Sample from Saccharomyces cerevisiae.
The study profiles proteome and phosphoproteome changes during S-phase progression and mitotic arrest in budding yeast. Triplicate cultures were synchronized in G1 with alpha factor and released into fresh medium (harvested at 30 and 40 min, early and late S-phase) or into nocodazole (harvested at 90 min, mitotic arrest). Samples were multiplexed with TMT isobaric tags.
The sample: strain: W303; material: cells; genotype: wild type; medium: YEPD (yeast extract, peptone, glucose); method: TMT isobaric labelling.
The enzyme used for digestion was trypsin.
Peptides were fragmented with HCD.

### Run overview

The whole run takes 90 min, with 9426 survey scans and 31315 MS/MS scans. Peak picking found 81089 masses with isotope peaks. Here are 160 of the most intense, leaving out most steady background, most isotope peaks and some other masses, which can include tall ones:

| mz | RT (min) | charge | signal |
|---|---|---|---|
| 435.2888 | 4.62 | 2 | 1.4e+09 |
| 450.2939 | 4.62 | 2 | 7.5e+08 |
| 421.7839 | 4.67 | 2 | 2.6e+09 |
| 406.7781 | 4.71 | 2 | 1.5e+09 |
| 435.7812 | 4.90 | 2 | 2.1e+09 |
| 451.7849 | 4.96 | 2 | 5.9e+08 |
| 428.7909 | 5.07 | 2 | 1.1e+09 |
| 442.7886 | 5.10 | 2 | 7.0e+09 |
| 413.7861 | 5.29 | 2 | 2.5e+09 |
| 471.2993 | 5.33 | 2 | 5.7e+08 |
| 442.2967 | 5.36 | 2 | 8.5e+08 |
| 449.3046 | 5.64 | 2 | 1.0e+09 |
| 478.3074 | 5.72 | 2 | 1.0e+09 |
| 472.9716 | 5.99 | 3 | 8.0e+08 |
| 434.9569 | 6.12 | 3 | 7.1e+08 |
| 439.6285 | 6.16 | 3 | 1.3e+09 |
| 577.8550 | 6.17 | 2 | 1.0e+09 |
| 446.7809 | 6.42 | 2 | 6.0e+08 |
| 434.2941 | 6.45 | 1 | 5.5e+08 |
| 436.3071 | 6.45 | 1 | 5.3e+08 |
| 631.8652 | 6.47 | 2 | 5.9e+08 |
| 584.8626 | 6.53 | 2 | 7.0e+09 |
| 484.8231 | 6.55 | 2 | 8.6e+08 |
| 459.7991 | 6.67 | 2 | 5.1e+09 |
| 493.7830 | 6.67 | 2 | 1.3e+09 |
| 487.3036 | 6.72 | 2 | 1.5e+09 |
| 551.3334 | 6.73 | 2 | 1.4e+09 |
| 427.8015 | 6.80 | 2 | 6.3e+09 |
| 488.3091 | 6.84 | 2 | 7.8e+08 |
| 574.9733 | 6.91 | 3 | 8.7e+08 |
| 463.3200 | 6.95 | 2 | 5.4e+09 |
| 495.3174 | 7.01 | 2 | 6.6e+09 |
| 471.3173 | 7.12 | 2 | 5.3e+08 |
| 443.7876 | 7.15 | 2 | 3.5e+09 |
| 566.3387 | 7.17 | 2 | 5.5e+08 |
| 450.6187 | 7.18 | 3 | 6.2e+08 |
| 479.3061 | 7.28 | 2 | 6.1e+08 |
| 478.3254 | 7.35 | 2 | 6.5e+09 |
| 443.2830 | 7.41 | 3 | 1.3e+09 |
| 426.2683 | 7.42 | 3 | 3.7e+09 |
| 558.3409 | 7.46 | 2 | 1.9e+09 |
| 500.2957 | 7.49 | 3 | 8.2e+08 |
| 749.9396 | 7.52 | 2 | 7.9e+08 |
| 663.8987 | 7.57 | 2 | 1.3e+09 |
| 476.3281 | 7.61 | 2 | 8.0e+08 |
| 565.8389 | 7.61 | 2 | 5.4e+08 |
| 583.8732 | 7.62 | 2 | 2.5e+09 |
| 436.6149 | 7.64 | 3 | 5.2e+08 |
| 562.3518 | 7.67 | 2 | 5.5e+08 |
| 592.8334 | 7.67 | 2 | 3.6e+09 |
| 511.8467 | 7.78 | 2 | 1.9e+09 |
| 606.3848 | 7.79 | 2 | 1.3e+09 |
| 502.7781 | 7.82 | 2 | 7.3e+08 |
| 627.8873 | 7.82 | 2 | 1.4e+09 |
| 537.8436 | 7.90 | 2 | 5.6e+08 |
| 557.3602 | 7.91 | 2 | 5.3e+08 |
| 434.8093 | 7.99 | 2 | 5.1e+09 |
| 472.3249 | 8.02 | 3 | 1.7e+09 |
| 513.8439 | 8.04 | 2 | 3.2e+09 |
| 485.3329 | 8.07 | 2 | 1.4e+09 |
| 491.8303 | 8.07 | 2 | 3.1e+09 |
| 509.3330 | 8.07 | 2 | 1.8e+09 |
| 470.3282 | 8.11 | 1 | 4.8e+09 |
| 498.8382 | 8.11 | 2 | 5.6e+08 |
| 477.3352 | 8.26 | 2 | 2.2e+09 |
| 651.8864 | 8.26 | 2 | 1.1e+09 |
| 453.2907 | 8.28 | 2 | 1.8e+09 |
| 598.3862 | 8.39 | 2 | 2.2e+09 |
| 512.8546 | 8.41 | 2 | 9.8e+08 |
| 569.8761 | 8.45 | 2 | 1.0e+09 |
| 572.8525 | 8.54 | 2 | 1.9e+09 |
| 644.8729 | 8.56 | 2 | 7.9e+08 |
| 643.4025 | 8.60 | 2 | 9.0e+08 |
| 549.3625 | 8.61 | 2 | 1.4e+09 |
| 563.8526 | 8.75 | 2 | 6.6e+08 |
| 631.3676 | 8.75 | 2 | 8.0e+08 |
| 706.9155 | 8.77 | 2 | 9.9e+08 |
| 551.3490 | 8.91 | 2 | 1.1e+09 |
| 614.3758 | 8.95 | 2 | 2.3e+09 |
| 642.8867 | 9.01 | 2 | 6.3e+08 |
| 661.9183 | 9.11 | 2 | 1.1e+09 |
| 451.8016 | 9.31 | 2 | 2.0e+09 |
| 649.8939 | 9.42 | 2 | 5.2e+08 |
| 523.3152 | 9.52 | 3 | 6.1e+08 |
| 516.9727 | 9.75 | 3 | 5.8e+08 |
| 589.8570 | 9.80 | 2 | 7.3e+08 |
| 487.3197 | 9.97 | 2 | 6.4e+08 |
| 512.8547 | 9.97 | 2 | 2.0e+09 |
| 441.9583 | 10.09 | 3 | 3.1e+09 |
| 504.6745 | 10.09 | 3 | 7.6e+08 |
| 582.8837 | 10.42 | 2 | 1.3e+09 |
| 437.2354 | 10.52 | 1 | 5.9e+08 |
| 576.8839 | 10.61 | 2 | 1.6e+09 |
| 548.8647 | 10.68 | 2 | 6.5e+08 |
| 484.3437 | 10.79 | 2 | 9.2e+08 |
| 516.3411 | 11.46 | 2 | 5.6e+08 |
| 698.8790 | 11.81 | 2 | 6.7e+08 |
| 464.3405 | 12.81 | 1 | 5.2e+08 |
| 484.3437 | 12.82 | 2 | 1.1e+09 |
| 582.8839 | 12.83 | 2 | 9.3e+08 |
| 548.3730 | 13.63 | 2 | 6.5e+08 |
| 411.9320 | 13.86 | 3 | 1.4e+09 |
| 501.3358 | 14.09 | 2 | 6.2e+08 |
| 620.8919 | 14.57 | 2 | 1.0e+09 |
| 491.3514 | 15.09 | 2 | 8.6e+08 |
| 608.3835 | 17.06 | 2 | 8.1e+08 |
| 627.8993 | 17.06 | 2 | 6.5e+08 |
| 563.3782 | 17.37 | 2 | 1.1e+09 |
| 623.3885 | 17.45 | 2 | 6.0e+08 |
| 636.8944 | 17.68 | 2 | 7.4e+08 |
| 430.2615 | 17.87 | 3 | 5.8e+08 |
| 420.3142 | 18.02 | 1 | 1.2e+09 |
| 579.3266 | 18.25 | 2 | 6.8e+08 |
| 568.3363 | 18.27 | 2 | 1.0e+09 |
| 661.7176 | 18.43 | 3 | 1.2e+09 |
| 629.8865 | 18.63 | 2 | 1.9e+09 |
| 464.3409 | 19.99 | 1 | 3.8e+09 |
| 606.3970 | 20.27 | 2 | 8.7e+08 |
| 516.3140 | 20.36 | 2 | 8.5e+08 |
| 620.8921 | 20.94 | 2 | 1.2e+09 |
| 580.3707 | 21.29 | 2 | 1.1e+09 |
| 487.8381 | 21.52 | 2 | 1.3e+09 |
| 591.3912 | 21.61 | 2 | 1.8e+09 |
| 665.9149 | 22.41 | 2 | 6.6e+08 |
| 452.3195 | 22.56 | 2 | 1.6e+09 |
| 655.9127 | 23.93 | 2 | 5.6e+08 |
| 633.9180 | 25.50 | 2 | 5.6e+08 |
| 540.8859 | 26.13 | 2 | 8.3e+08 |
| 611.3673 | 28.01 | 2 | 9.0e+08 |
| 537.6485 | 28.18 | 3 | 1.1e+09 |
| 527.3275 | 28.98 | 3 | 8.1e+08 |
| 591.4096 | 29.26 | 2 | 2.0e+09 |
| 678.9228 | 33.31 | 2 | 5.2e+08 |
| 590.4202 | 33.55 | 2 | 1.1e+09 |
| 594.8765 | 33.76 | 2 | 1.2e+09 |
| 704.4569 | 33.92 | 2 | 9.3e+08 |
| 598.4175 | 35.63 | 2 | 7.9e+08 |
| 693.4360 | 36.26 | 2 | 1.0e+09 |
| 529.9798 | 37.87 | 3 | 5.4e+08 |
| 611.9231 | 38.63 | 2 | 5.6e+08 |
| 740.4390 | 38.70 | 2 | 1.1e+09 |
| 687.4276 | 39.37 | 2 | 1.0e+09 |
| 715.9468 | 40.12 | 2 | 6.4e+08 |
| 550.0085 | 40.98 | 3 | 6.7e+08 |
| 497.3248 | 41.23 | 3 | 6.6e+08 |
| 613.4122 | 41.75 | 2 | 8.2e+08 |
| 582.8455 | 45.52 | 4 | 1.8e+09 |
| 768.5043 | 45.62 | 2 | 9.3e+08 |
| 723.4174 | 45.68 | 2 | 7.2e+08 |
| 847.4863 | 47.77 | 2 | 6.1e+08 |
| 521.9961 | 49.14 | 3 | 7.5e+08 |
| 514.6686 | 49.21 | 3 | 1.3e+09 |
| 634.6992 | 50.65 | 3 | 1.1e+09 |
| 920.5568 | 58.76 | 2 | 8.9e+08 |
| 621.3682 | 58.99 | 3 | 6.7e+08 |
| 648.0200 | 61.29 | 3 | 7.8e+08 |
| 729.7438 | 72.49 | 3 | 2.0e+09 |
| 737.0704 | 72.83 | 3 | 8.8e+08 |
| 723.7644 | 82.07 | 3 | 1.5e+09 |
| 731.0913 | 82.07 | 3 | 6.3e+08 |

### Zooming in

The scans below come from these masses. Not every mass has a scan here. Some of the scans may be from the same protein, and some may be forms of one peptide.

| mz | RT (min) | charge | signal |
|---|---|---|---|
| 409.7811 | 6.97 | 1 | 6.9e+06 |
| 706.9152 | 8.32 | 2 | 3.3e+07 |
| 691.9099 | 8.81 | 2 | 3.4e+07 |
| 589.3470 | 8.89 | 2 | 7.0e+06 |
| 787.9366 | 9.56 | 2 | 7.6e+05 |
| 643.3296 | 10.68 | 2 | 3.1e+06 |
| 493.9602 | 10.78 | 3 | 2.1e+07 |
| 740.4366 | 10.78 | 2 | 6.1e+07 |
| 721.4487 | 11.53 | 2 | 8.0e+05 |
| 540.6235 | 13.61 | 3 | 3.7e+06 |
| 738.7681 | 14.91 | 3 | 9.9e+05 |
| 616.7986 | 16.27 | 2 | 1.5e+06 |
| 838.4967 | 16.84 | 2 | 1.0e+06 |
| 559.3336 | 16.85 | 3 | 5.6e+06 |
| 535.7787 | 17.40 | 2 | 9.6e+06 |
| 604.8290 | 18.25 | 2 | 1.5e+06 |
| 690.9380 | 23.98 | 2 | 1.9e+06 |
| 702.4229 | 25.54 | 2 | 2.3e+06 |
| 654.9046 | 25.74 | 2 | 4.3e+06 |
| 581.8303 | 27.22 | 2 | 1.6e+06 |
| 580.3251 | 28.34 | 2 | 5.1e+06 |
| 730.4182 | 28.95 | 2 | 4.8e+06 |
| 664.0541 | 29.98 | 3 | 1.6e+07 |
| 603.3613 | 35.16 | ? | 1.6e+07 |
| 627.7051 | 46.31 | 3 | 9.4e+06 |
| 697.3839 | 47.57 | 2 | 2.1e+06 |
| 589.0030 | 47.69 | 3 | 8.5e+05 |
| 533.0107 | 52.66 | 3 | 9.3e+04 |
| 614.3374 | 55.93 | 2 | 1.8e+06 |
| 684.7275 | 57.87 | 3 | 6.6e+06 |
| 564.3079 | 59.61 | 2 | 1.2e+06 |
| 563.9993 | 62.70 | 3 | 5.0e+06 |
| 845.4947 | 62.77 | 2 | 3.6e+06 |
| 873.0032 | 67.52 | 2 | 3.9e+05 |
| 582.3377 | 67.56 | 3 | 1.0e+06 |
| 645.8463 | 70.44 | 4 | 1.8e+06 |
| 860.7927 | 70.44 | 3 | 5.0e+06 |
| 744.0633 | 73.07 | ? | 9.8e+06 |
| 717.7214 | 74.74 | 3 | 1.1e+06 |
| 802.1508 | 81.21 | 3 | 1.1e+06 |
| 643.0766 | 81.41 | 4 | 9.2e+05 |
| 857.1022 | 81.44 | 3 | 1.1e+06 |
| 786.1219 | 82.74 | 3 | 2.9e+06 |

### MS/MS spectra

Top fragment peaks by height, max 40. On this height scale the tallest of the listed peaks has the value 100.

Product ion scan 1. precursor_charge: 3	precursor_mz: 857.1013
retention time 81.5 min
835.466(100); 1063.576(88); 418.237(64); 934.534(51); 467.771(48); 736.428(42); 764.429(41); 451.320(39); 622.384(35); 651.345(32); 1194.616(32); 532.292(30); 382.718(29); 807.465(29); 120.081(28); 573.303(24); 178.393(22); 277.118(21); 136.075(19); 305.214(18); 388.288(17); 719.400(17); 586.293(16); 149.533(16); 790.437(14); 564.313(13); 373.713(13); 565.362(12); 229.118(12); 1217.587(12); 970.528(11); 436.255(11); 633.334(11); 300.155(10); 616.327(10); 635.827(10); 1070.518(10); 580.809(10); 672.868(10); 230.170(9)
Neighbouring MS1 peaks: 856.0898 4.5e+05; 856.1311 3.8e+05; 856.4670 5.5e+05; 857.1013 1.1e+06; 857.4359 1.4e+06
Matched peaks: y1 (451.32); y2 (565.36); y3 (622.38); y4 (736.43); y5 (807.47); y6 (970.53); b1 (436.26); b2 (564.31); b3 (651.35); b4 (764.43); b5 (835.47); b6 (934.53); b7 (1063.58); b8 (1194.62); y4-NH3 (719.40); y5-NH3 (790.44); b3-H2O (633.33); int(VE) (229.12); int(FE) (277.12); int(AVE) (300.16); immonium F (120.08); immonium Y (136.08); whole tag (305.21)
Top candidate: (+304.21)-MQSIAVEMFEEYANGNK(+304.21)
Posterior probability: 99%
Competing matches: nothing close

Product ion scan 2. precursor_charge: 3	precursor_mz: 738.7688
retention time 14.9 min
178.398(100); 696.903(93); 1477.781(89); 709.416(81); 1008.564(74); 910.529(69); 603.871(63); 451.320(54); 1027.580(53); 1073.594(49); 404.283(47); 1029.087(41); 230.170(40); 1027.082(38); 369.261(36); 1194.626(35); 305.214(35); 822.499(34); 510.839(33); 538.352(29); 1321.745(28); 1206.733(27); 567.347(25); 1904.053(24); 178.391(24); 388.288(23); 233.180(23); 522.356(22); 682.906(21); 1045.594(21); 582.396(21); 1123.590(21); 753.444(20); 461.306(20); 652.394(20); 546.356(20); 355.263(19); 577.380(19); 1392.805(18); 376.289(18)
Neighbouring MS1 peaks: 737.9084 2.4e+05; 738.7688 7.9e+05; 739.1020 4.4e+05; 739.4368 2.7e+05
Matched peaks: y1 (451.32); y2 (538.35); y3 (652.39); y4 (709.42); y5 (822.50); y7 (1008.56); y8 (1123.59); y9 (1194.63); y12 (1477.78); b1++ (369.26); b3++ (461.31); b4++ (510.84); b5++ (546.36); b6 (1206.73); b6++ (603.87); b8 (1392.81); b8++ (696.90); b9++ (753.44); whole tag (305.21)
Top candidate: (+304.21)-K(+304.21)PSVADGELGNSK(+304.21)
Posterior probability: 99%
Competing matches: nothing close

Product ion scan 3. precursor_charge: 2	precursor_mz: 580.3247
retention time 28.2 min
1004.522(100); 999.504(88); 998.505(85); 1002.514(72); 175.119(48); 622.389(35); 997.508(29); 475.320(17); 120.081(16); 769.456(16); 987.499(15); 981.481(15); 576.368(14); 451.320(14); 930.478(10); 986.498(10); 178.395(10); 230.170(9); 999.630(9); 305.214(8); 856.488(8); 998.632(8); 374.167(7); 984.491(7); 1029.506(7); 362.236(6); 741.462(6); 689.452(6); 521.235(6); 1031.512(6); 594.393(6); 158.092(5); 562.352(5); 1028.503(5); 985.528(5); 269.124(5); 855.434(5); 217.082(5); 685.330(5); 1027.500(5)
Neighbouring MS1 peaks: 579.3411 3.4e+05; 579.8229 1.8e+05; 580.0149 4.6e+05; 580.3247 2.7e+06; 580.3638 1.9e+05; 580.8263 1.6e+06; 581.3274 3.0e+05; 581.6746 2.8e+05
Matched peaks: y1 (175.12); y5 (685.33); b1 (362.24); b2 (475.32); b3 (622.39); b4 (769.46); b5 (856.49); b6 (985.53); y1-NH3 (158.09); y3-NH3 (374.17); y4-NH3 (521.24); a3 (594.39); a4 (741.46); immonium F (120.08); whole tag (305.21)
Top candidate: (+304.21)-GLFFSER
Posterior probability: 99%
Competing matches: nothing close

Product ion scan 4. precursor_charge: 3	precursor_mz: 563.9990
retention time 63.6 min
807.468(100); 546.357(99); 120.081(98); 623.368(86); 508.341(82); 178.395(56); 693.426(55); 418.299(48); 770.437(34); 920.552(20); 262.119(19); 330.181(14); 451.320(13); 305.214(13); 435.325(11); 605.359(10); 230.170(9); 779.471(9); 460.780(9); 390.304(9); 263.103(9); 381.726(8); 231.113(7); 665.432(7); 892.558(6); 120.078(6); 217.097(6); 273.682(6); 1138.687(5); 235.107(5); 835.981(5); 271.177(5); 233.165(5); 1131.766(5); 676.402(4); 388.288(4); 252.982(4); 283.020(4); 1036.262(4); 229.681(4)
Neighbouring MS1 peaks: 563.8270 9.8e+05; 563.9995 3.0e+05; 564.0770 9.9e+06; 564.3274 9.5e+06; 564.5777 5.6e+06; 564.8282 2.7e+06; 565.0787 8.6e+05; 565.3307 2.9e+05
Matched peaks: y1 (451.32); y2 (508.34); y3 (623.37); y4 (770.44); b1 (418.30); b2 (546.36); b3 (693.43); b4 (807.47); b5 (920.55); y3-H2O (605.36); b3-NH3 (676.40); a1 (390.30); a3 (665.43); a4 (779.47); a5 (892.56); int(FD-CO) (235.11); int(FN) (262.12); int(FD) (263.10); immonium F (120.08); whole tag (305.21)
Top candidate: (+304.21)-LQFNLFDGK(+304.21)
Posterior probability: 99%
Competing matches: nothing close

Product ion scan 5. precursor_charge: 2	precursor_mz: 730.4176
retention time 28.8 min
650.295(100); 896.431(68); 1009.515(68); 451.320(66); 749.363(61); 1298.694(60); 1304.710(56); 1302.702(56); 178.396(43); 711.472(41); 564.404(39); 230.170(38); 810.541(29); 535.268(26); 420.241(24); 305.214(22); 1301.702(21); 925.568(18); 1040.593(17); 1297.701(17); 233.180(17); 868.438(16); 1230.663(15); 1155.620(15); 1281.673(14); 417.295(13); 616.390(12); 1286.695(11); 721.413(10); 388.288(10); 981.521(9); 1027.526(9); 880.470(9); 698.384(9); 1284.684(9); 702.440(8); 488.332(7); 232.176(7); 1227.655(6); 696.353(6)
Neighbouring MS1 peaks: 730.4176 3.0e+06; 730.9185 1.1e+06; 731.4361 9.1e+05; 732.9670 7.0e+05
Matched peaks: y1 (451.32); y2 (564.40); y3 (711.47); y4 (810.54); y5 (925.57); y6 (1040.59); b1 (420.24); b2 (535.27); b3 (650.30); b4 (749.36); b5 (896.43); b6 (1009.52); a5 (868.44); a6 (981.52); p-H2O++ (721.41); whole tag (305.21)
Top candidate: (+304.21)-DDDVFLK(+304.21)
Posterior probability: 99%
Competing matches: nothing close

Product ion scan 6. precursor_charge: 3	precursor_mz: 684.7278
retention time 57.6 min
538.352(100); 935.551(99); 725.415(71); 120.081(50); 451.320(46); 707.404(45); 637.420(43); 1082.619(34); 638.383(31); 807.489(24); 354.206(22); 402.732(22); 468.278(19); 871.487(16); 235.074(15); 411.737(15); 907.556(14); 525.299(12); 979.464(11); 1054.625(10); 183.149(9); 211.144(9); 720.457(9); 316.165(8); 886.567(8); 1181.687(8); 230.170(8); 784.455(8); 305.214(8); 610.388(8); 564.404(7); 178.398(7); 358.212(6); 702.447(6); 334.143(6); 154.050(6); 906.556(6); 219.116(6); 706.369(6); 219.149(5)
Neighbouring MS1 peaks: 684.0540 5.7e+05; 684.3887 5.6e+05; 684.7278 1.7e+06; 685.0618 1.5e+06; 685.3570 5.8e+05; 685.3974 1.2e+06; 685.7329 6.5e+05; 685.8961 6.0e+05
Matched peaks: y1 (451.32); y2 (538.35); y3 (637.42); y4 (784.46); y5 (871.49); b1 (468.28); b2 (525.30); b3 (638.38); b4 (725.42); b6 (935.55); b7 (1082.62); b8 (1181.69); y4-CH4SO (720.46); y5-CH4SO (807.49); y6-CH4SO (906.56); b4-H2O (707.40); a3 (610.39); a6 (907.56); a7 (1054.63); int(PL-CO) (183.15); int(PL) (211.14); int(SM(+15.99)) (235.07); int(VSM(+15.99)) (334.14); int(PLF) (358.21); immonium F (120.08); whole tag (305.21)
Top candidate: (+304.21)-YGISPLFVSM(+15.99)VSK(+304.21)
Posterior probability: 99%
Competing matches: nothing close

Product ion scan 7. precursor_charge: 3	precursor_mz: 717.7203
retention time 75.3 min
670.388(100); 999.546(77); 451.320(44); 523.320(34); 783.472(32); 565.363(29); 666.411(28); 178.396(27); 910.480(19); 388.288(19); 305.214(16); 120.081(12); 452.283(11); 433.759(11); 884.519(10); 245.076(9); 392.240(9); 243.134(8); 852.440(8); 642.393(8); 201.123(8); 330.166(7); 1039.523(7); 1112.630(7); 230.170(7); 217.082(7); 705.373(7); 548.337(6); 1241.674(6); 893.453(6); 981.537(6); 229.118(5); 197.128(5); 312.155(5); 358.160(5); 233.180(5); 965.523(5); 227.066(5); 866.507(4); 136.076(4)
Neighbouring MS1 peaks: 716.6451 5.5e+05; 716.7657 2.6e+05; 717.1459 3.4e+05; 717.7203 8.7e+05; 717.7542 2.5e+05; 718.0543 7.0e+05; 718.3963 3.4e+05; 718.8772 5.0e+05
Matched peaks: y1 (451.32); y2 (565.36); y3 (666.41); y5 (910.48); y6 (1039.52); b1 (452.28); b2 (523.32); b3 (670.39); b4 (783.47); b5 (884.52); b6 (999.55); b7 (1112.63); b8 (1241.67); y2-NH3 (548.34); y5-NH3 (893.45); b5-H2O (866.51); b6-H2O (981.54); a3 (642.39); int(DL-CO) (201.12); int(TD) (217.08); int(ED-H2O) (227.07); int(DL) (229.12); int(LE) (243.13); int(ED) (245.08); int(LTD-H2O) (312.16); int(LTD) (330.17); int(DLE) (358.16); immonium F (120.08); whole tag (305.21)
Top candidate: (+304.21)-FAFLTDLEDETNK(+304.21)
Posterior probability: 99%
Competing matches: nothing close

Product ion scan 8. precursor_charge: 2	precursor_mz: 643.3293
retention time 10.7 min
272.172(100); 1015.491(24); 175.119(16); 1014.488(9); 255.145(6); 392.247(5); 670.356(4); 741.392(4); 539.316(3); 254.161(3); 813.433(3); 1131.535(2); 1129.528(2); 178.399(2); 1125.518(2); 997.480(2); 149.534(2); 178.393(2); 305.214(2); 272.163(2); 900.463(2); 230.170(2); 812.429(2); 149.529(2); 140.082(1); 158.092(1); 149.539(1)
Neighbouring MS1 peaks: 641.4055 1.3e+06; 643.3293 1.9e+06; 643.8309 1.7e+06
Matched peaks: y1 (175.12); y2 (272.17); b1 (392.25); b2 (539.32); b3 (670.36); b4 (741.39); b5 (812.43); b7 (1014.49); y1-NH3 (158.09); y2-H2O (254.16); y2-NH3 (255.15); whole tag (305.21)
Top candidate: (+304.21)-SFMAASDPR
Posterior probability: 99%
Competing matches: nothing close

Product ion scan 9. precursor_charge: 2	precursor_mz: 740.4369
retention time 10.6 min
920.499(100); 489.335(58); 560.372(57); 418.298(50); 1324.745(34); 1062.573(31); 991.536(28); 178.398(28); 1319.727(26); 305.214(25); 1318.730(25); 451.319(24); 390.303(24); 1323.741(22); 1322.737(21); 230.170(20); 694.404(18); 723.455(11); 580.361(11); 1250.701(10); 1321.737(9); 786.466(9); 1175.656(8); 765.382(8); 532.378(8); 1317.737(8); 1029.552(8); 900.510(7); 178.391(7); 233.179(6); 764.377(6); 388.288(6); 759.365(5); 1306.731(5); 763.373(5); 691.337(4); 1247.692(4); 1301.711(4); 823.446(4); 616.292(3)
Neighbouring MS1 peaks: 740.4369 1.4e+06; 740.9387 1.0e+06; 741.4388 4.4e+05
Matched peaks: y1 (451.32); y2 (580.36); y3 (694.40); y4 (823.45); y5 (920.50); y6 (991.54); y7 (1062.57); b1 (418.30); b2 (489.34); b3 (560.37); b5 (786.47); b6 (900.51); b7 (1029.55); a1 (390.30); a3 (532.38); whole tag (305.21)
Top candidate: (+304.21)-LAAPENEK(+304.21)
Posterior probability: 90%
Competing matches: nothing close

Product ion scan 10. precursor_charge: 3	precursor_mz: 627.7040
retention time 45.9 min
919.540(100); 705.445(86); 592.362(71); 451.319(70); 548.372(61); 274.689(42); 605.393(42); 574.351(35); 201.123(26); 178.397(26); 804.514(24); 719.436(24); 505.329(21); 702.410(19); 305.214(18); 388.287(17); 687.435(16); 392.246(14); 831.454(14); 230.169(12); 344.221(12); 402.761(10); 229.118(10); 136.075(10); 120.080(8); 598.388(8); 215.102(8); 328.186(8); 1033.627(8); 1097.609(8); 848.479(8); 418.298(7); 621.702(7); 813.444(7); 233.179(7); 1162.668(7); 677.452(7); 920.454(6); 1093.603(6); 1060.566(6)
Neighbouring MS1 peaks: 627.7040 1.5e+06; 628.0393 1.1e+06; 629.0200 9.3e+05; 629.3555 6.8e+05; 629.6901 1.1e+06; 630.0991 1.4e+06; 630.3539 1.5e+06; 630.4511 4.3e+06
Matched peaks: none made
Top candidate: no peptide assigned

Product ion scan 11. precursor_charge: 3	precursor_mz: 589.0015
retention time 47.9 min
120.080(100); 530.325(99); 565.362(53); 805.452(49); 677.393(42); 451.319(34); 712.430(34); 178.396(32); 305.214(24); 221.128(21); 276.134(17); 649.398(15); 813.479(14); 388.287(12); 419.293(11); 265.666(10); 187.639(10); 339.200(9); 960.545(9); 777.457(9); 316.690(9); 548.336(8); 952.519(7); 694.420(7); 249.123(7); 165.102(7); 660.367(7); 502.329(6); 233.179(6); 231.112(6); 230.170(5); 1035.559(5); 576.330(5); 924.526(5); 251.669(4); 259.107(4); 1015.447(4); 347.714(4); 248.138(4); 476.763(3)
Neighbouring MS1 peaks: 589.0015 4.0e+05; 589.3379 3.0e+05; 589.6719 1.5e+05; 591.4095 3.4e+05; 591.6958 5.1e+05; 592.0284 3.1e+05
Matched peaks: y1 (451.32); y2 (565.36); y3 (712.43); y4 (813.48); y5 (960.55); b2 (530.33); b3 (677.39); b4 (805.45); b5 (952.52); y2-NH3 (548.34); y3-H2O (694.42); b3-NH3 (660.37); b6-H2O (1035.56); a2 (502.33); a3 (649.40); a4 (777.46); a5 (924.53); int(FT-CO) (221.13); int(FT-H2O) (231.11); int(QF-CO) (248.14); int(FT) (249.12); int(QF) (276.13); immonium F (120.08); whole tag (305.21)
Top candidate: (+304.21)-PQFQFTFNK(+304.21)
Posterior probability: 99%
Competing matches: nothing close

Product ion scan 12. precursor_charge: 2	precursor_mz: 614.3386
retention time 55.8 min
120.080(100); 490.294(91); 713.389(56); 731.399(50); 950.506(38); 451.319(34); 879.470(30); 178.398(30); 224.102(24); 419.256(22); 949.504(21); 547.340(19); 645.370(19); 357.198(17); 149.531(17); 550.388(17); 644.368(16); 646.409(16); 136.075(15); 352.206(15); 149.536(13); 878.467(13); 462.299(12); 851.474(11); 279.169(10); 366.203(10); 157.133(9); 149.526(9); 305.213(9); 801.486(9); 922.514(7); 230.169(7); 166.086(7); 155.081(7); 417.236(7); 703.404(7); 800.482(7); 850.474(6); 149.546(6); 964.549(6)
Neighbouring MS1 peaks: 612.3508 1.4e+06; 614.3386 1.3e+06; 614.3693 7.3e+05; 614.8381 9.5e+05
Matched peaks: y1 (166.09); y2 (279.17); b1 (419.26); b2 (490.29); b4 (644.37); b5 (731.40); b6 (878.47); b7 (949.50); b5-H2O (713.39); a2 (462.30); a5 (703.40); a6 (850.47); int(PG) (155.08); immonium F (120.08); whole tag (305.21)
Top candidate: (+304.21)-NAPGSFALF
Posterior probability: 99%
Competing matches: nothing close

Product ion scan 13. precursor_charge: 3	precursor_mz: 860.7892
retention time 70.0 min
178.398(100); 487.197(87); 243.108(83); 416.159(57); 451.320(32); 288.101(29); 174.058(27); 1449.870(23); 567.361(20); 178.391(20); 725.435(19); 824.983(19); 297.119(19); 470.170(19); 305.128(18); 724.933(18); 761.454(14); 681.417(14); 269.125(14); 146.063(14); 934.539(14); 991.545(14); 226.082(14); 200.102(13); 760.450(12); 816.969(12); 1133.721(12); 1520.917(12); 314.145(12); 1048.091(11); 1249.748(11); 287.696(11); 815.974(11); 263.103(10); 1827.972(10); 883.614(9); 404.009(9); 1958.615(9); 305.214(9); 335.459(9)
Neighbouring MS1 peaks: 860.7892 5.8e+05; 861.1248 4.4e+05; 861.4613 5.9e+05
Matched peaks: y1 (451.32); y2 (883.61); y4 (1133.72); y4++ (567.36); y6++ (681.42); y7++ (724.93); y8++ (760.45); b1 (174.06); b2 (288.10); b3 (416.16); b4 (487.20); y9-NH3++ (815.97); b4-NH3 (470.17); a1 (146.06); int(QA) (200.10); int(NQ) (243.11); int(DF) (263.10); int(NQA) (314.15); whole tag (305.21); y7++ isotope (725.44)
Top candidate: (+42.01)-MNQAIDFAQASIDSYK(+304.21)K(+304.21)
Posterior probability: 99%
Competing matches: nothing close

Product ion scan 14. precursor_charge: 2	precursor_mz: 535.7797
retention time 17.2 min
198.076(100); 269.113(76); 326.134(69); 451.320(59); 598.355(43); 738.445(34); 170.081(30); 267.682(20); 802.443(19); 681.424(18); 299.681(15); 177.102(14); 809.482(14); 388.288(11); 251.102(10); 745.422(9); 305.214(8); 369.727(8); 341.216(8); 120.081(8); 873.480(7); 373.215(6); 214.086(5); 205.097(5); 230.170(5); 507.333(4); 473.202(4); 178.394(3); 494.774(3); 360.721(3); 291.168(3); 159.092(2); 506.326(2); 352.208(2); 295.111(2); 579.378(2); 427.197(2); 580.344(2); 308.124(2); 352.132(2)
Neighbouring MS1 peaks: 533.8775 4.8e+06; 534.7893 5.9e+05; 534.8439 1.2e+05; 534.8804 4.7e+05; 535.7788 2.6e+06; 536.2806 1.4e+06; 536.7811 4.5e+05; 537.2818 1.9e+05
Matched peaks: none made
Top candidate: unknown

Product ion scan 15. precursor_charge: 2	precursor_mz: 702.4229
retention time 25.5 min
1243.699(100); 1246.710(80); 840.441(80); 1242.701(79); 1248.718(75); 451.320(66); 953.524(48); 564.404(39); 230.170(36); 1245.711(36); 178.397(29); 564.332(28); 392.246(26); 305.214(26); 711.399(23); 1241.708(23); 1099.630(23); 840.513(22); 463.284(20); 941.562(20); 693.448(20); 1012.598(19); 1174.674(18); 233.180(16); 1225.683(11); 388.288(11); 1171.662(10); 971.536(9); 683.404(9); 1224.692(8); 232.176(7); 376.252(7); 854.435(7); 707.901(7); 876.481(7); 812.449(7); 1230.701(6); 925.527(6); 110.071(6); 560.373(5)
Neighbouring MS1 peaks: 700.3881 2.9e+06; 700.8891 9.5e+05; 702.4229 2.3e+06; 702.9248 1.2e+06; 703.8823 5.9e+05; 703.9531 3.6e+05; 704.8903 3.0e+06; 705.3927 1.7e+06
Matched peaks: y1 (451.32); y2 (564.40); y3 (693.45); y4 (840.51); y5 (941.56); y6 (1012.60); b1 (392.25); b2 (463.28); b3 (564.33); b4 (711.40); b5 (840.44); b6 (953.52); a4 (683.40); a5 (812.45); a6 (925.53); whole tag (305.21)
Top candidate: (+304.21)-SATFELK(+304.21)
Posterior probability: 99%
Competing matches: nothing close

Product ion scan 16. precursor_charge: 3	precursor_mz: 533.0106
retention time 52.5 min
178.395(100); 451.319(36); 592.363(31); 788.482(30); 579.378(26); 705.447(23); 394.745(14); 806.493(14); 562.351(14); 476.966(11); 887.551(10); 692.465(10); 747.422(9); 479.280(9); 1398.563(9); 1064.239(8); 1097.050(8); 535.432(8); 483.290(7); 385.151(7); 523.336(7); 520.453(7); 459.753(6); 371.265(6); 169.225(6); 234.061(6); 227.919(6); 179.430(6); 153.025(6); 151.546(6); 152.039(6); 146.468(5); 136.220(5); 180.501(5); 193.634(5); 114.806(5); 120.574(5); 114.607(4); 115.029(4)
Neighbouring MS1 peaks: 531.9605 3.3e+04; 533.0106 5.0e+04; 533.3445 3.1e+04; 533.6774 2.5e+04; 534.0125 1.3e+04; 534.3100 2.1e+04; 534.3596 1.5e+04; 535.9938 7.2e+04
Matched peaks: y1 (451.32); y2 (579.38); y3 (692.47); b2 (479.28); b3 (592.36); b4 (705.45); b5 (806.49); y2-NH3 (562.35); b5-H2O (788.48); b6-H2O (887.55)
Top candidate: (+304.21)-SSILTVLQK(+304.21)
Posterior probability: 99%
Competing matches: nothing close

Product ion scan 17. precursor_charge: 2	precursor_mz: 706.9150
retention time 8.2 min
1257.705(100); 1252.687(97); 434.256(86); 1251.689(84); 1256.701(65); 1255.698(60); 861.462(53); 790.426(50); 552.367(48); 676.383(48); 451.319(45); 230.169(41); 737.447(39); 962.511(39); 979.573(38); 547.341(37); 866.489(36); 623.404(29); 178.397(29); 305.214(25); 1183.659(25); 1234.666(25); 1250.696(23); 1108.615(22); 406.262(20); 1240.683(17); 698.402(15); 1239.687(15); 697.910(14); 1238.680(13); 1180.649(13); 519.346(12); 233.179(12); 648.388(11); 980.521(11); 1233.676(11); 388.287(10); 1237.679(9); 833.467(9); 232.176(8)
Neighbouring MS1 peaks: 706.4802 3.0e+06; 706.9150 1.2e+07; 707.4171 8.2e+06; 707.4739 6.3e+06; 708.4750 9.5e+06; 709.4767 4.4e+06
Matched peaks: y1 (451.32); y2 (552.37); y3 (623.40); y4 (737.45); y5 (866.49); y6 (979.57); b1 (434.26); b2 (547.34); b3 (676.38); b4 (790.43); b5 (861.46); b6 (962.51); a1 (406.26); a2 (519.35); a3 (648.39); a5 (833.47); p-H2O++ (697.91); p-NH3++ (698.40); whole tag (305.21)
Top candidate: (+304.21)-EIENATK(+304.21)
Posterior probability: 99%
Competing matches: nothing close

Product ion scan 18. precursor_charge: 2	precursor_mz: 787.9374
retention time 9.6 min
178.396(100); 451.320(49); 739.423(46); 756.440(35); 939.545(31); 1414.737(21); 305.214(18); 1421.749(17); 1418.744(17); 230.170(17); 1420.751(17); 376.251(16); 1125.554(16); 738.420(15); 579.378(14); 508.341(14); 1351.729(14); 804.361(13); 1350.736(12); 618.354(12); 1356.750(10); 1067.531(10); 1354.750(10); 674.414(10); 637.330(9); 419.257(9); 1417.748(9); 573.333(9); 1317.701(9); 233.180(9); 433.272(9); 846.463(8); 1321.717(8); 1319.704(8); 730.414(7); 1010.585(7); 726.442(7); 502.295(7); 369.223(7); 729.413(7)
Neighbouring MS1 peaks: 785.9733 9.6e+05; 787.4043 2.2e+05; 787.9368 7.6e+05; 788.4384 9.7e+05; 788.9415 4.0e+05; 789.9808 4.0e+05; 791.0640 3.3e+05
Matched peaks: y1 (451.32); y3 (729.41); b1 (376.25); b3 (618.35); b5 (846.46); whole tag (305.21)
Top candidate: (+304.21)-AQNIDYDK(+304.21)
Posterior probability: 90%
Competing matches: nothing close

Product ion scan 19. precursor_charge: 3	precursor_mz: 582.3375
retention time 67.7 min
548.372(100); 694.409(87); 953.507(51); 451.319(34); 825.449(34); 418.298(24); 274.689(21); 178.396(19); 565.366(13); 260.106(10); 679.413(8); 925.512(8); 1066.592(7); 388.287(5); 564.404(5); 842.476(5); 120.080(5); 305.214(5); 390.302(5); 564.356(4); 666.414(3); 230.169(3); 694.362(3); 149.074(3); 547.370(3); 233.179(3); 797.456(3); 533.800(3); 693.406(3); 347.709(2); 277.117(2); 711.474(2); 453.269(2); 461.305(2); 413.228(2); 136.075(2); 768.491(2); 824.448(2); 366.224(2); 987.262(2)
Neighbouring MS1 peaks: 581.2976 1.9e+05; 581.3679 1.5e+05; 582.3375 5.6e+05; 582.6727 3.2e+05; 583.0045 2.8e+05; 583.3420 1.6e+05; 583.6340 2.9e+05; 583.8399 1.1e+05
Matched peaks: y1 (451.32); y2 (548.37); y2++ (274.69); y3 (679.41); b1 (418.30); b2 (565.37); b3 (694.41); b4 (825.45); b5 (953.51); b6 (1066.59); a1 (390.30); a3 (666.41); a4 (797.46); a5 (925.51); int(MQ) (260.11); int(FE) (277.12); immonium F (120.08); whole tag (305.21)
Top candidate: (+304.21)-IFEMQLMPK(+304.21)
Posterior probability: 99%
Competing matches: nothing close

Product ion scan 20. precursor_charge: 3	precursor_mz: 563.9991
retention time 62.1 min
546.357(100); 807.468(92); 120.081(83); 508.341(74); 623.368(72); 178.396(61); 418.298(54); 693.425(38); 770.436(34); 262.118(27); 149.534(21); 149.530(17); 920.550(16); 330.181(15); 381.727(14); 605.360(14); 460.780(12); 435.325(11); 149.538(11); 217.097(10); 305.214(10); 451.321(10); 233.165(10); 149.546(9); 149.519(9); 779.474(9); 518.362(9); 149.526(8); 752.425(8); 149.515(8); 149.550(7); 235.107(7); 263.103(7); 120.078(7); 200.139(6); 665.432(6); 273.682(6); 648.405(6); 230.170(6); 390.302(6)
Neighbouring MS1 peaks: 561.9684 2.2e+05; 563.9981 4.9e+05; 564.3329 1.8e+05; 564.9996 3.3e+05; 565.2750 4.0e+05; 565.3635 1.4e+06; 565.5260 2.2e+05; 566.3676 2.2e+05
The same precursor as scan 4, but 2 min earlier. Recurring here: that scan's b2, b3, b4, b5, y1, y2, y3 and y4.
Matched peaks: y1 (451.32); y2 (508.34); y3 (623.37); y4 (770.44); b1 (418.30); b2 (546.36); b3 (693.43); b4 (807.47); b5 (920.55); y3-H2O (605.36); y4-H2O (752.43); a1 (390.30); a2 (518.36); a3 (665.43); a4 (779.47); int(FD-CO) (235.11); int(FN) (262.12); int(FD) (263.10); immonium F (120.08); whole tag (305.21)
Top candidate: (+304.21)-LQFNLFDGK(+304.21)
Posterior probability: 99%
Competing matches: nothing close

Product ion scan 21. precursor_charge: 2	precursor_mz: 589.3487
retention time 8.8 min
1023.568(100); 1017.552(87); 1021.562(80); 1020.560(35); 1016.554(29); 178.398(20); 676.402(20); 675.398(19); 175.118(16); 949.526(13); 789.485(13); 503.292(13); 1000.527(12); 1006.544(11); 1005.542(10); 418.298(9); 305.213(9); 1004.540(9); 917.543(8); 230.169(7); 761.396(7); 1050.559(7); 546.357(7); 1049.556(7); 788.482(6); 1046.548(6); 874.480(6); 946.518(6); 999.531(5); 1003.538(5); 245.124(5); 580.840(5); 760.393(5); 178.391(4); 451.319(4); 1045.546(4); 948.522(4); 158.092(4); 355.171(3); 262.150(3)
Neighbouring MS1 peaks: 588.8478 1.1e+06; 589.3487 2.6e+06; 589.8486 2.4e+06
Matched peaks: y1 (175.12); y2 (262.15); y4 (503.29); y6 (760.39); b1 (418.30); b2 (546.36); b3 (675.40); b4 (788.48); y1-NH3 (158.09); y2-NH3 (245.12); whole tag (305.21)
Top candidate: (+304.21)-LQEIQSR
Posterior probability: 90%
Competing matches: nothing close

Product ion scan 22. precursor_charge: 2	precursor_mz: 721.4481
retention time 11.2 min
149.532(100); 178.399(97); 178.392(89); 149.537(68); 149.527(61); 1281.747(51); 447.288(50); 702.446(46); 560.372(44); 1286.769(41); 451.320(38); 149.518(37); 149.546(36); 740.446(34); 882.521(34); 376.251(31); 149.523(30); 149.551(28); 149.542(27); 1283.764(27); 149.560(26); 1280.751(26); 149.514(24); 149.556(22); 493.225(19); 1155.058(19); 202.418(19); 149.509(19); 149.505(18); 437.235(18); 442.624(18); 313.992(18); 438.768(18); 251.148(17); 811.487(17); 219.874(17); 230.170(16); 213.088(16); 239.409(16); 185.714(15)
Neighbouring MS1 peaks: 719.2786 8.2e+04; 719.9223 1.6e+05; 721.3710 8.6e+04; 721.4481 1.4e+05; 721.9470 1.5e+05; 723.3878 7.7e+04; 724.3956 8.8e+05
Matched peaks: y1 (451.32); y4 (740.45); y5 (811.49); y6 (882.52); b1 (376.25); b2 (447.29); b3 (560.37); b5 (702.45)
Top candidate: (+304.21)-AALAASTTK(+304.21)
Posterior probability: 99%
Competing matches: nothing close

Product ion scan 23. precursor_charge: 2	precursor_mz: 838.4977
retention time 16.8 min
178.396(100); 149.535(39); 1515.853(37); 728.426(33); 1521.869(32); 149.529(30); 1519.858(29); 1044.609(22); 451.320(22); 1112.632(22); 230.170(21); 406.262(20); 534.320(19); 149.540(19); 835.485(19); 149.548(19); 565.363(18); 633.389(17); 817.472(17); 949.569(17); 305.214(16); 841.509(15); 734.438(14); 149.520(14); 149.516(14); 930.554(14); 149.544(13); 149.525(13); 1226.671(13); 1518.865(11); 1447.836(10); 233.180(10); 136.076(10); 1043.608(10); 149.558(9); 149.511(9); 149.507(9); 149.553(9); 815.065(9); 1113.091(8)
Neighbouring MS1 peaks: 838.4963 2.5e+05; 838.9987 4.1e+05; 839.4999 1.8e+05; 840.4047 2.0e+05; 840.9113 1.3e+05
Matched peaks: y1 (451.32); y2 (565.36); y3 (728.43); y4 (841.51); y6 (1043.61); b1 (406.26); b2 (534.32); b3 (633.39); b4 (734.44); b5 (835.49); b5-H2O (817.47); b6-H2O (930.55); immonium Y (136.08); whole tag (305.21)
Top candidate: (+304.21)-TQVTTIYNK(+304.21)
Posterior probability: 99%
Competing matches: nothing close

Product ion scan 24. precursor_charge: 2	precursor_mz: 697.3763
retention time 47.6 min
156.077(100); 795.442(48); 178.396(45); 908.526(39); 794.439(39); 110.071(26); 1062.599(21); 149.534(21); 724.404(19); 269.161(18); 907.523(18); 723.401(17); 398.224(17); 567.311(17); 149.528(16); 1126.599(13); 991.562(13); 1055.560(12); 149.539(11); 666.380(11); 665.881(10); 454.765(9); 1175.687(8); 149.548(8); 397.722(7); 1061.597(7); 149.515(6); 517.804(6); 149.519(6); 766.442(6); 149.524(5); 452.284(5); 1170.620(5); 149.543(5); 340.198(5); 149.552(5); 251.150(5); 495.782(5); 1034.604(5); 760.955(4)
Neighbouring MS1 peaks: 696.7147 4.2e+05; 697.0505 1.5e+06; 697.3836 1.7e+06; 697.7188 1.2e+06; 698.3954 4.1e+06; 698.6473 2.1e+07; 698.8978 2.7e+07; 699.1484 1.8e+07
Matched peaks: y1 (156.08); y2 (269.16); y3 (340.20); b1 (452.28); b2 (567.31); b3 (666.38); b4 (723.40); b5 (794.44); b6 (907.52); y2-H2O (251.15); b8-CH4SO (1061.60); a5 (766.44); immonium H (110.07)
Top candidate: (+304.21)-FDVGALM(+15.99)ALH
Posterior probability: 99%
Competing matches: nothing close

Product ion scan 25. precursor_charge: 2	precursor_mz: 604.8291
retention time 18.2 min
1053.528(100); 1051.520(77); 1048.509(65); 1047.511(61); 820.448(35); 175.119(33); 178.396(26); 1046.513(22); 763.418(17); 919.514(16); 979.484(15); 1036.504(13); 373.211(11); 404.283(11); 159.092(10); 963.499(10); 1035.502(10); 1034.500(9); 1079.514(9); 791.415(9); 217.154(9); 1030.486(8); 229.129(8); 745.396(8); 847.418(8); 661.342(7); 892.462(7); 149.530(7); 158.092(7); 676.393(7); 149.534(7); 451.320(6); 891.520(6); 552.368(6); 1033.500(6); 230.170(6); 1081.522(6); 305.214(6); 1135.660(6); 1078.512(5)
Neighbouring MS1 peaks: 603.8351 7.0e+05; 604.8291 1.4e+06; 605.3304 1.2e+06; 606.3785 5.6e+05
Matched peaks: y1 (175.12); y6 (661.34); y7 (847.42); b4 (791.42); b5 (892.46); b6 (963.50); y1-NH3 (158.09); y2-NH3 (229.13); a4 (763.42); immonium W (159.09); whole tag (305.21)
Top candidate: (+304.21)-GWGWTAAR
Posterior probability: 90%
Competing matches: nothing close

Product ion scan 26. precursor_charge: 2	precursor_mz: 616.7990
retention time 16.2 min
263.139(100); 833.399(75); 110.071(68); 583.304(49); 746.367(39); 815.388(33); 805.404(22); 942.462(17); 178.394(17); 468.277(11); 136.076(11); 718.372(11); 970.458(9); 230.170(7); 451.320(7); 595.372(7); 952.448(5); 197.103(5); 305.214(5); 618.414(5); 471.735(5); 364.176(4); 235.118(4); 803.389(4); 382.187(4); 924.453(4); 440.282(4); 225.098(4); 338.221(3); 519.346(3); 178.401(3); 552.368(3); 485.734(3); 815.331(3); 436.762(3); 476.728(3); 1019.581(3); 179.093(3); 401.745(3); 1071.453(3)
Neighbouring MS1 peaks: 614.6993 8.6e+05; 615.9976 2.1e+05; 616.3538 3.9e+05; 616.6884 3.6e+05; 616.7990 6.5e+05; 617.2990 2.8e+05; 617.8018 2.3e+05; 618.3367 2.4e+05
Matched peaks: y2 (263.14); b1 (468.28); b2 (583.30); b3 (746.37); b4 (833.40); b5 (970.46); b5++ (485.73); y3-H2O (382.19); b4-H2O (815.39); b5-H2O (952.45); b5-H2O++ (476.73); a1 (440.28); a3 (718.37); a4 (805.40); a5 (942.46); int(SH-CO) (197.10); int(SH) (225.10); int(HP) (235.12); immonium H (110.07); immonium Y (136.08); whole tag (305.21)
Top candidate: (+304.21)-YDYSHPF
Posterior probability: 95%
Competing matches: nothing close

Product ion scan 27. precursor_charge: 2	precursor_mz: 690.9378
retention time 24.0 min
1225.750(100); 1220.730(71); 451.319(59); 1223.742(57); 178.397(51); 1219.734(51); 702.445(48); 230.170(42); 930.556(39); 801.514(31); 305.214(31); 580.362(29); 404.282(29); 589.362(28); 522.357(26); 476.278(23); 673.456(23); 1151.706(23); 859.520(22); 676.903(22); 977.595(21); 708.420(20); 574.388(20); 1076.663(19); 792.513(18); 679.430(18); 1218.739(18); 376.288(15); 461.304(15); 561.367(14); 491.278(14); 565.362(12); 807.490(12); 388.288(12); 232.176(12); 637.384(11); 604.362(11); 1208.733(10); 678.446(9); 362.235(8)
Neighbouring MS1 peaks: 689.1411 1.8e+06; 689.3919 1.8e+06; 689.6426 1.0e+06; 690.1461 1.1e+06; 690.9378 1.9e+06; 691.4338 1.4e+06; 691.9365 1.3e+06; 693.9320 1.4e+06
Matched peaks: y1 (451.32); y2 (522.36); y3 (637.38); y4 (708.42); y5 (807.49); y7 (977.60); b1 (404.28); b2 (461.30); b3 (574.39); b4 (673.46); b6 (859.52); b7 (930.56); a1 (376.29); whole tag (305.21)
Top candidate: (+304.21)-VGLVADAK(+304.21)
Posterior probability: 99%
Competing matches: nothing close

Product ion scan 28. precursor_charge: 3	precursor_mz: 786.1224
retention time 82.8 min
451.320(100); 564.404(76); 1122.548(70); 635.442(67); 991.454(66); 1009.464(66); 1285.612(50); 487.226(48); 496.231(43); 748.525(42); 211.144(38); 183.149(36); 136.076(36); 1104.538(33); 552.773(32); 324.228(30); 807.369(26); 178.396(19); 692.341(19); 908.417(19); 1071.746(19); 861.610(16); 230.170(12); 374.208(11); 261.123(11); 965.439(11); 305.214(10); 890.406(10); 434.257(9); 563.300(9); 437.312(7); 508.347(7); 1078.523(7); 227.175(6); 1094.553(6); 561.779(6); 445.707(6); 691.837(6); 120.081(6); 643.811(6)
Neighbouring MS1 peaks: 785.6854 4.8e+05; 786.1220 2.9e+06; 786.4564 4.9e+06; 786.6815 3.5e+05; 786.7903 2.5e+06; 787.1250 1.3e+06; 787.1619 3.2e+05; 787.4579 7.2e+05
Matched peaks: y1 (451.32); y2 (564.40); y3 (635.44); y4 (748.53); y5 (861.61); y7 (1071.75); b1 (434.26); b2 (563.30); b3 (692.34); b4 (807.37); b5 (908.42); b6 (1009.46); b7 (1122.55); b8 (1285.61); b5-H2O (890.41); b6-H2O (991.45); b7-H2O (1104.54); a7 (1094.55); int(PI-CO) (183.15); int(PI) (211.14); int(IL) (227.18); int(YP) (261.12); int(PIL) (324.23); int(IYP) (374.21); int(PILL) (437.31); int(PILLA) (508.35); immonium Y (136.08); whole tag (305.21)
Top candidate: (+304.21)-EEEDTTIYPILLALK(+304.21)
Posterior probability: 99%
Competing matches: nothing close

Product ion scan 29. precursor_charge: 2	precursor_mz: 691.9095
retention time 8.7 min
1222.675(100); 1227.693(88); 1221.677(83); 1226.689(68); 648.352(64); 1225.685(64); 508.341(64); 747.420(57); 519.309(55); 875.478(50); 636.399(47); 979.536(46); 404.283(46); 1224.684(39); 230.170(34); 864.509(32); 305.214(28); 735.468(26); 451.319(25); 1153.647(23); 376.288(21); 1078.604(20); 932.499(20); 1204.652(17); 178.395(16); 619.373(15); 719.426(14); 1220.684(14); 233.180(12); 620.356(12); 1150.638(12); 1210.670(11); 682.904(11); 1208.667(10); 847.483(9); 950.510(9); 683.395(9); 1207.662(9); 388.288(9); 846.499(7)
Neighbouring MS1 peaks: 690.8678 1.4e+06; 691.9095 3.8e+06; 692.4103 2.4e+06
Matched peaks: y1 (451.32); y2 (508.34); y3 (636.40); y4 (735.47); y5 (864.51); y6 (979.54); b1 (404.28); b2 (519.31); b3 (648.35); b4 (747.42); b5 (875.48); b6 (932.50); y3-NH3 (619.37); y5-H2O (846.50); y5-NH3 (847.48); a1 (376.29); a3 (620.36); a4 (719.43); p-H2O++ (682.90); p-NH3++ (683.40); whole tag (305.21)
Top candidate: (+304.21)-VDEVQGK(+304.21)
Posterior probability: 99%
Competing matches: nothing close

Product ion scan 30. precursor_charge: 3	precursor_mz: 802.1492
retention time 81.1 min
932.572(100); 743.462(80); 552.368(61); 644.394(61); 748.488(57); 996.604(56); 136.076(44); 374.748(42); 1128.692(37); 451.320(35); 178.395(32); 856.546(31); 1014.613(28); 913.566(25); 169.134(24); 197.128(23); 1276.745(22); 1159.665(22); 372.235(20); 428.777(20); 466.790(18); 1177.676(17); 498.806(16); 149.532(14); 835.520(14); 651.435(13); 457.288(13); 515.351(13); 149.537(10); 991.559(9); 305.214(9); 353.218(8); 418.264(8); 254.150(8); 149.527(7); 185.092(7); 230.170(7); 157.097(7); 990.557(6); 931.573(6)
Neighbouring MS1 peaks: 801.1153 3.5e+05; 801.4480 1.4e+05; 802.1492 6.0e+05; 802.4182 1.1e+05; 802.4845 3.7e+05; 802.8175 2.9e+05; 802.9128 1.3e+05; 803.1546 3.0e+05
Matched peaks: y1 (451.32); y2 (552.37); y3 (651.44); y4 (748.49); y4++ (374.75); y5 (835.52); y5++ (418.26); y6 (932.57); y6++ (466.79); y8 (1128.69); b2 (515.35); b3 (644.39); b4 (743.46); b5 (856.55); b6 (913.57); b7 (1014.61); b8 (1177.68); b9 (1276.75); b7-H2O (996.60); b8-H2O (1159.67); int(PS-CO) (157.10); int(VP-CO) (169.13); int(PS) (185.09); int(VP) (197.13); immonium Y (136.08); whole tag (305.21)
Top candidate: (+304.21)-PIEVLGTYVPVPSPVTK(+304.21)
Posterior probability: 99%
Competing matches: nothing close

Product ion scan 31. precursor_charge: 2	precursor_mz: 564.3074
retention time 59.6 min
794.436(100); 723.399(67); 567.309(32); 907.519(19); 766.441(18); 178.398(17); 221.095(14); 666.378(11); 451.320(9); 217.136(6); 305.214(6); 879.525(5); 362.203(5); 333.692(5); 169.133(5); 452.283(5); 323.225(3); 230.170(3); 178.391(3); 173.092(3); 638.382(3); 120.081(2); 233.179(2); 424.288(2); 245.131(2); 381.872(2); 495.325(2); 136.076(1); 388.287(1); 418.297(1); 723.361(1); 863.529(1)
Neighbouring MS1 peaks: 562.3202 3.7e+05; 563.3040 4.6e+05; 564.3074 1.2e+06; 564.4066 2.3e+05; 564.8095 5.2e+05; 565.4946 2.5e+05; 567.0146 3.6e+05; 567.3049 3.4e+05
Against scan 24, this peptide measures about 266.14 Da lighter. The peaks in common include scan 24's b1, b2, b3, b4, b5 and b6.
Matched peaks: y2 (221.10); b1 (452.28); b2 (567.31); b3 (666.38); b4 (723.40); b5 (794.44); b6 (907.52); a1 (424.29); a3 (638.38); a5 (766.44); a6 (879.53); int(LM-CO) (217.14); int(LM) (245.13); immonium F (120.08); whole tag (305.21)
Top candidate: (+304.21)-FDVGALMA
Posterior probability: 99%
Competing matches: nothing close

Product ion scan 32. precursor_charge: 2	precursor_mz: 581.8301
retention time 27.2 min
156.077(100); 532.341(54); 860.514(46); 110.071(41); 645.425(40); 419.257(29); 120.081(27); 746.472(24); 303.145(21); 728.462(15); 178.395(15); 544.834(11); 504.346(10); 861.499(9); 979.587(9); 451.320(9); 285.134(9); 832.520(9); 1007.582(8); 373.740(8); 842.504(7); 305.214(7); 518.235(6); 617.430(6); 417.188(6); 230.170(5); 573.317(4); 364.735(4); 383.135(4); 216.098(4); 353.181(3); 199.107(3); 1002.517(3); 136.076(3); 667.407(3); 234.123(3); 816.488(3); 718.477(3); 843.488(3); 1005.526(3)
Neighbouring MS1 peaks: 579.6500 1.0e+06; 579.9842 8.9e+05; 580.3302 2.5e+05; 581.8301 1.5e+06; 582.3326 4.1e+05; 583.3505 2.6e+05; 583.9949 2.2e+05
Matched peaks: y1 (156.08); y2 (303.15); y3 (417.19); y4 (518.24); b1 (419.26); b2 (532.34); b3 (645.43); b4 (746.47); b5 (860.51); b6 (1007.58); y2-H2O (285.13); b4-H2O (728.46); b5-H2O (842.50); b5-NH3 (843.49); a2 (504.35); a3 (617.43); a4 (718.48); a5 (832.52); a6 (979.59); p-NH3++ (573.32); int(TN) (216.10); immonium H (110.07); immonium F (120.08); whole tag (305.21)
Top candidate: (+304.21)-NLLTNFH
Posterior probability: 99%
Competing matches: nothing close

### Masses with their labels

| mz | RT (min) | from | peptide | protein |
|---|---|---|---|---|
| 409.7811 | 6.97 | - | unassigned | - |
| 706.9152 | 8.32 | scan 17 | (+304.21)-EIENATK(+304.21) | RPS1B (or a close relative) |
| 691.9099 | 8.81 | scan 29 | (+304.21)-VDEVQGK(+304.21) | RPS1B (or a close relative) |
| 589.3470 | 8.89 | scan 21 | (+304.21)-LQEIQSR | MRPL20 (or a close relative) |
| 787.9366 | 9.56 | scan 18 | (+304.21)-AQNIDYDK(+304.21) | WRS1 |
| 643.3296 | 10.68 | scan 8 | (+304.21)-SFMAASDPR | MRPL20 |
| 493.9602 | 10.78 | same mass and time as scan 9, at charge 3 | (+304.21)-LAAPENEK(+304.21) | - |
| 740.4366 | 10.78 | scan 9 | (+304.21)-LAAPENEK(+304.21) | - |
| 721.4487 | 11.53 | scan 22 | (+304.21)-AALAASTTK(+304.21) | HOM6 |
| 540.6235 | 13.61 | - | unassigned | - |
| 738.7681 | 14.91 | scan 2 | (+304.21)-K(+304.21)PSVADGELGNSK(+304.21) | MTC1 |
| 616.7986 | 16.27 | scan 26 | (+304.21)-YDYSHPF | HOM6 |
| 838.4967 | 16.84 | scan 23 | (+304.21)-TQVTTIYNK(+304.21) | MRPL20 |
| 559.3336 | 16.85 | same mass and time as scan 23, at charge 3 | (+304.21)-TQVTTIYNK(+304.21) | MRPL20 |
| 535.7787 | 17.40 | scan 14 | unassigned | - |
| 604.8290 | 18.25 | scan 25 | (+304.21)-GWGWTAAR | GGC1 |
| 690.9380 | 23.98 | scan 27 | (+304.21)-VGLVADAK(+304.21) | AAP1 |
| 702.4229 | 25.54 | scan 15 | (+304.21)-SATFELK(+304.21) | AAP1 |
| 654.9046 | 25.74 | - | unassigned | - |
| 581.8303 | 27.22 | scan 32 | (+304.21)-NLLTNFH | RPS1B (or a close relative) |
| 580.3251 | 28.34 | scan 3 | (+304.21)-GLFFSER | WRS1 |
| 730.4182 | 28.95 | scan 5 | (+304.21)-DDDVFLK(+304.21) | WRS1 |
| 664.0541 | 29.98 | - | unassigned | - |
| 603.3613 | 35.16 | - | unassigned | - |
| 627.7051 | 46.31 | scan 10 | unassigned | - |
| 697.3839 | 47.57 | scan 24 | (+304.21)-FDVGALM(+15.99)ALH | RPS1B (or a close relative) |
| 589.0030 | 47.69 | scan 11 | (+304.21)-PQFQFTFNK(+304.21) | TFS1 |
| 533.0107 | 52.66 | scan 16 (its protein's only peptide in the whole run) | (+304.21)-SSILTVLQK(+304.21) | NUP188 (rests on one peptide) |
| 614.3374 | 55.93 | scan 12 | (+304.21)-NAPGSFALF | GGC1 |
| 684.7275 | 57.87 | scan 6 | (+304.21)-YGISPLFVSM(+15.99)VSK(+304.21) | MRPL20 |
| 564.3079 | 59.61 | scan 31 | (+304.21)-FDVGALMA | RPS1B (or a close relative) |
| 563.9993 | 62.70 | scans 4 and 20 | (+304.21)-LQFNLFDGK(+304.21) | MTC1 |
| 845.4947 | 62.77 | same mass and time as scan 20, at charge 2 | (+304.21)-LQFNLFDGK(+304.21) | MTC1 |
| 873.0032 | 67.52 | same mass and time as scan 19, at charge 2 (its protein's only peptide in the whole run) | (+304.21)-IFEMQLMPK(+304.21) | TSR4 (rests on one peptide) |
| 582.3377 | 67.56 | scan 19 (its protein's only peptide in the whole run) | (+304.21)-IFEMQLMPK(+304.21) | TSR4 (rests on one peptide) |
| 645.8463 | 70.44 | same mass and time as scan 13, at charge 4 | (+42.01)-MNQAIDFAQASIDSYK(+304.21)K(+304.21) | TFS1 |
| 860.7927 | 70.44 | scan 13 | (+42.01)-MNQAIDFAQASIDSYK(+304.21)K(+304.21) | TFS1 |
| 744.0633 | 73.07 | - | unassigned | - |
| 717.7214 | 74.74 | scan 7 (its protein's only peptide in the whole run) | (+304.21)-FAFLTDLEDETNK(+304.21) | RGC1 (rests on one peptide) |
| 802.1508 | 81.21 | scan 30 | (+304.21)-PIEVLGTYVPVPSPVTK(+304.21) | MRPS16 |
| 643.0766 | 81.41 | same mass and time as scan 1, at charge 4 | (+304.21)-MQSIAVEMFEEYANGNK(+304.21) | AAP1 |
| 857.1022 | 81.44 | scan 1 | (+304.21)-MQSIAVEMFEEYANGNK(+304.21) | AAP1 |
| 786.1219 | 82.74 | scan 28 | (+304.21)-EEEDTTIYPILLALK(+304.21) | AAP1 |

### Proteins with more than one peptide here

- Scans 1, 15, 27 and 28: 4 peptides of Alanine/arginine aminopeptidase (AAP1, P37898). These scans cover residues 478-492, 507-513, 553-560 and 660-676 of its 856 residues.
- Scans 2, 4 and 20: 2 peptides of Maintenance of telomere capping protein 1 (MTC1, P47018). These scans cover residues 271-283 and 286-294 of its 478 residues.
- Scans 3, 5 and 18: 3 peptides of Tryptophan--tRNA ligase, cytoplasmic (WRS1, Q12109). These scans cover residues 42-49, 82-88 and 354-360 of its 432 residues.
- Scans 6, 8, 21 and 23: 4 peptides of Large ribosomal subunit protein mL58 (MRPL20, P22354). These scans cover residues 26-34, 74-82, 142-154 and 167-173 of its 195 residues. 1 of the peptides could also come from a close relative.
- Scans 11 and 13: 2 peptides of Carboxypeptidase Y inhibitor (TFS1, P14306). These scans cover residues 1-17 and 61-69 of its 219 residues.
- Scans 12 and 25: 2 peptides of Mitochondrial GTP/GDP carrier protein 1 (GGC1, P38988). These scans cover residues 173-189 of its 300 residues.
- Scans 17, 24, 29, 31 and 32: 5 peptides of Small ribosomal subunit protein eS1B (RPS1B, P23248). These scans cover residues 88-101, 196-202 and 223-232 of its 255 residues. Each could also come from a close relative.
- Scans 22 and 26: 2 peptides of Homoserine dehydrogenase (HOM6, P31116). These scans cover residues 61-69 and 305-311 of its 359 residues.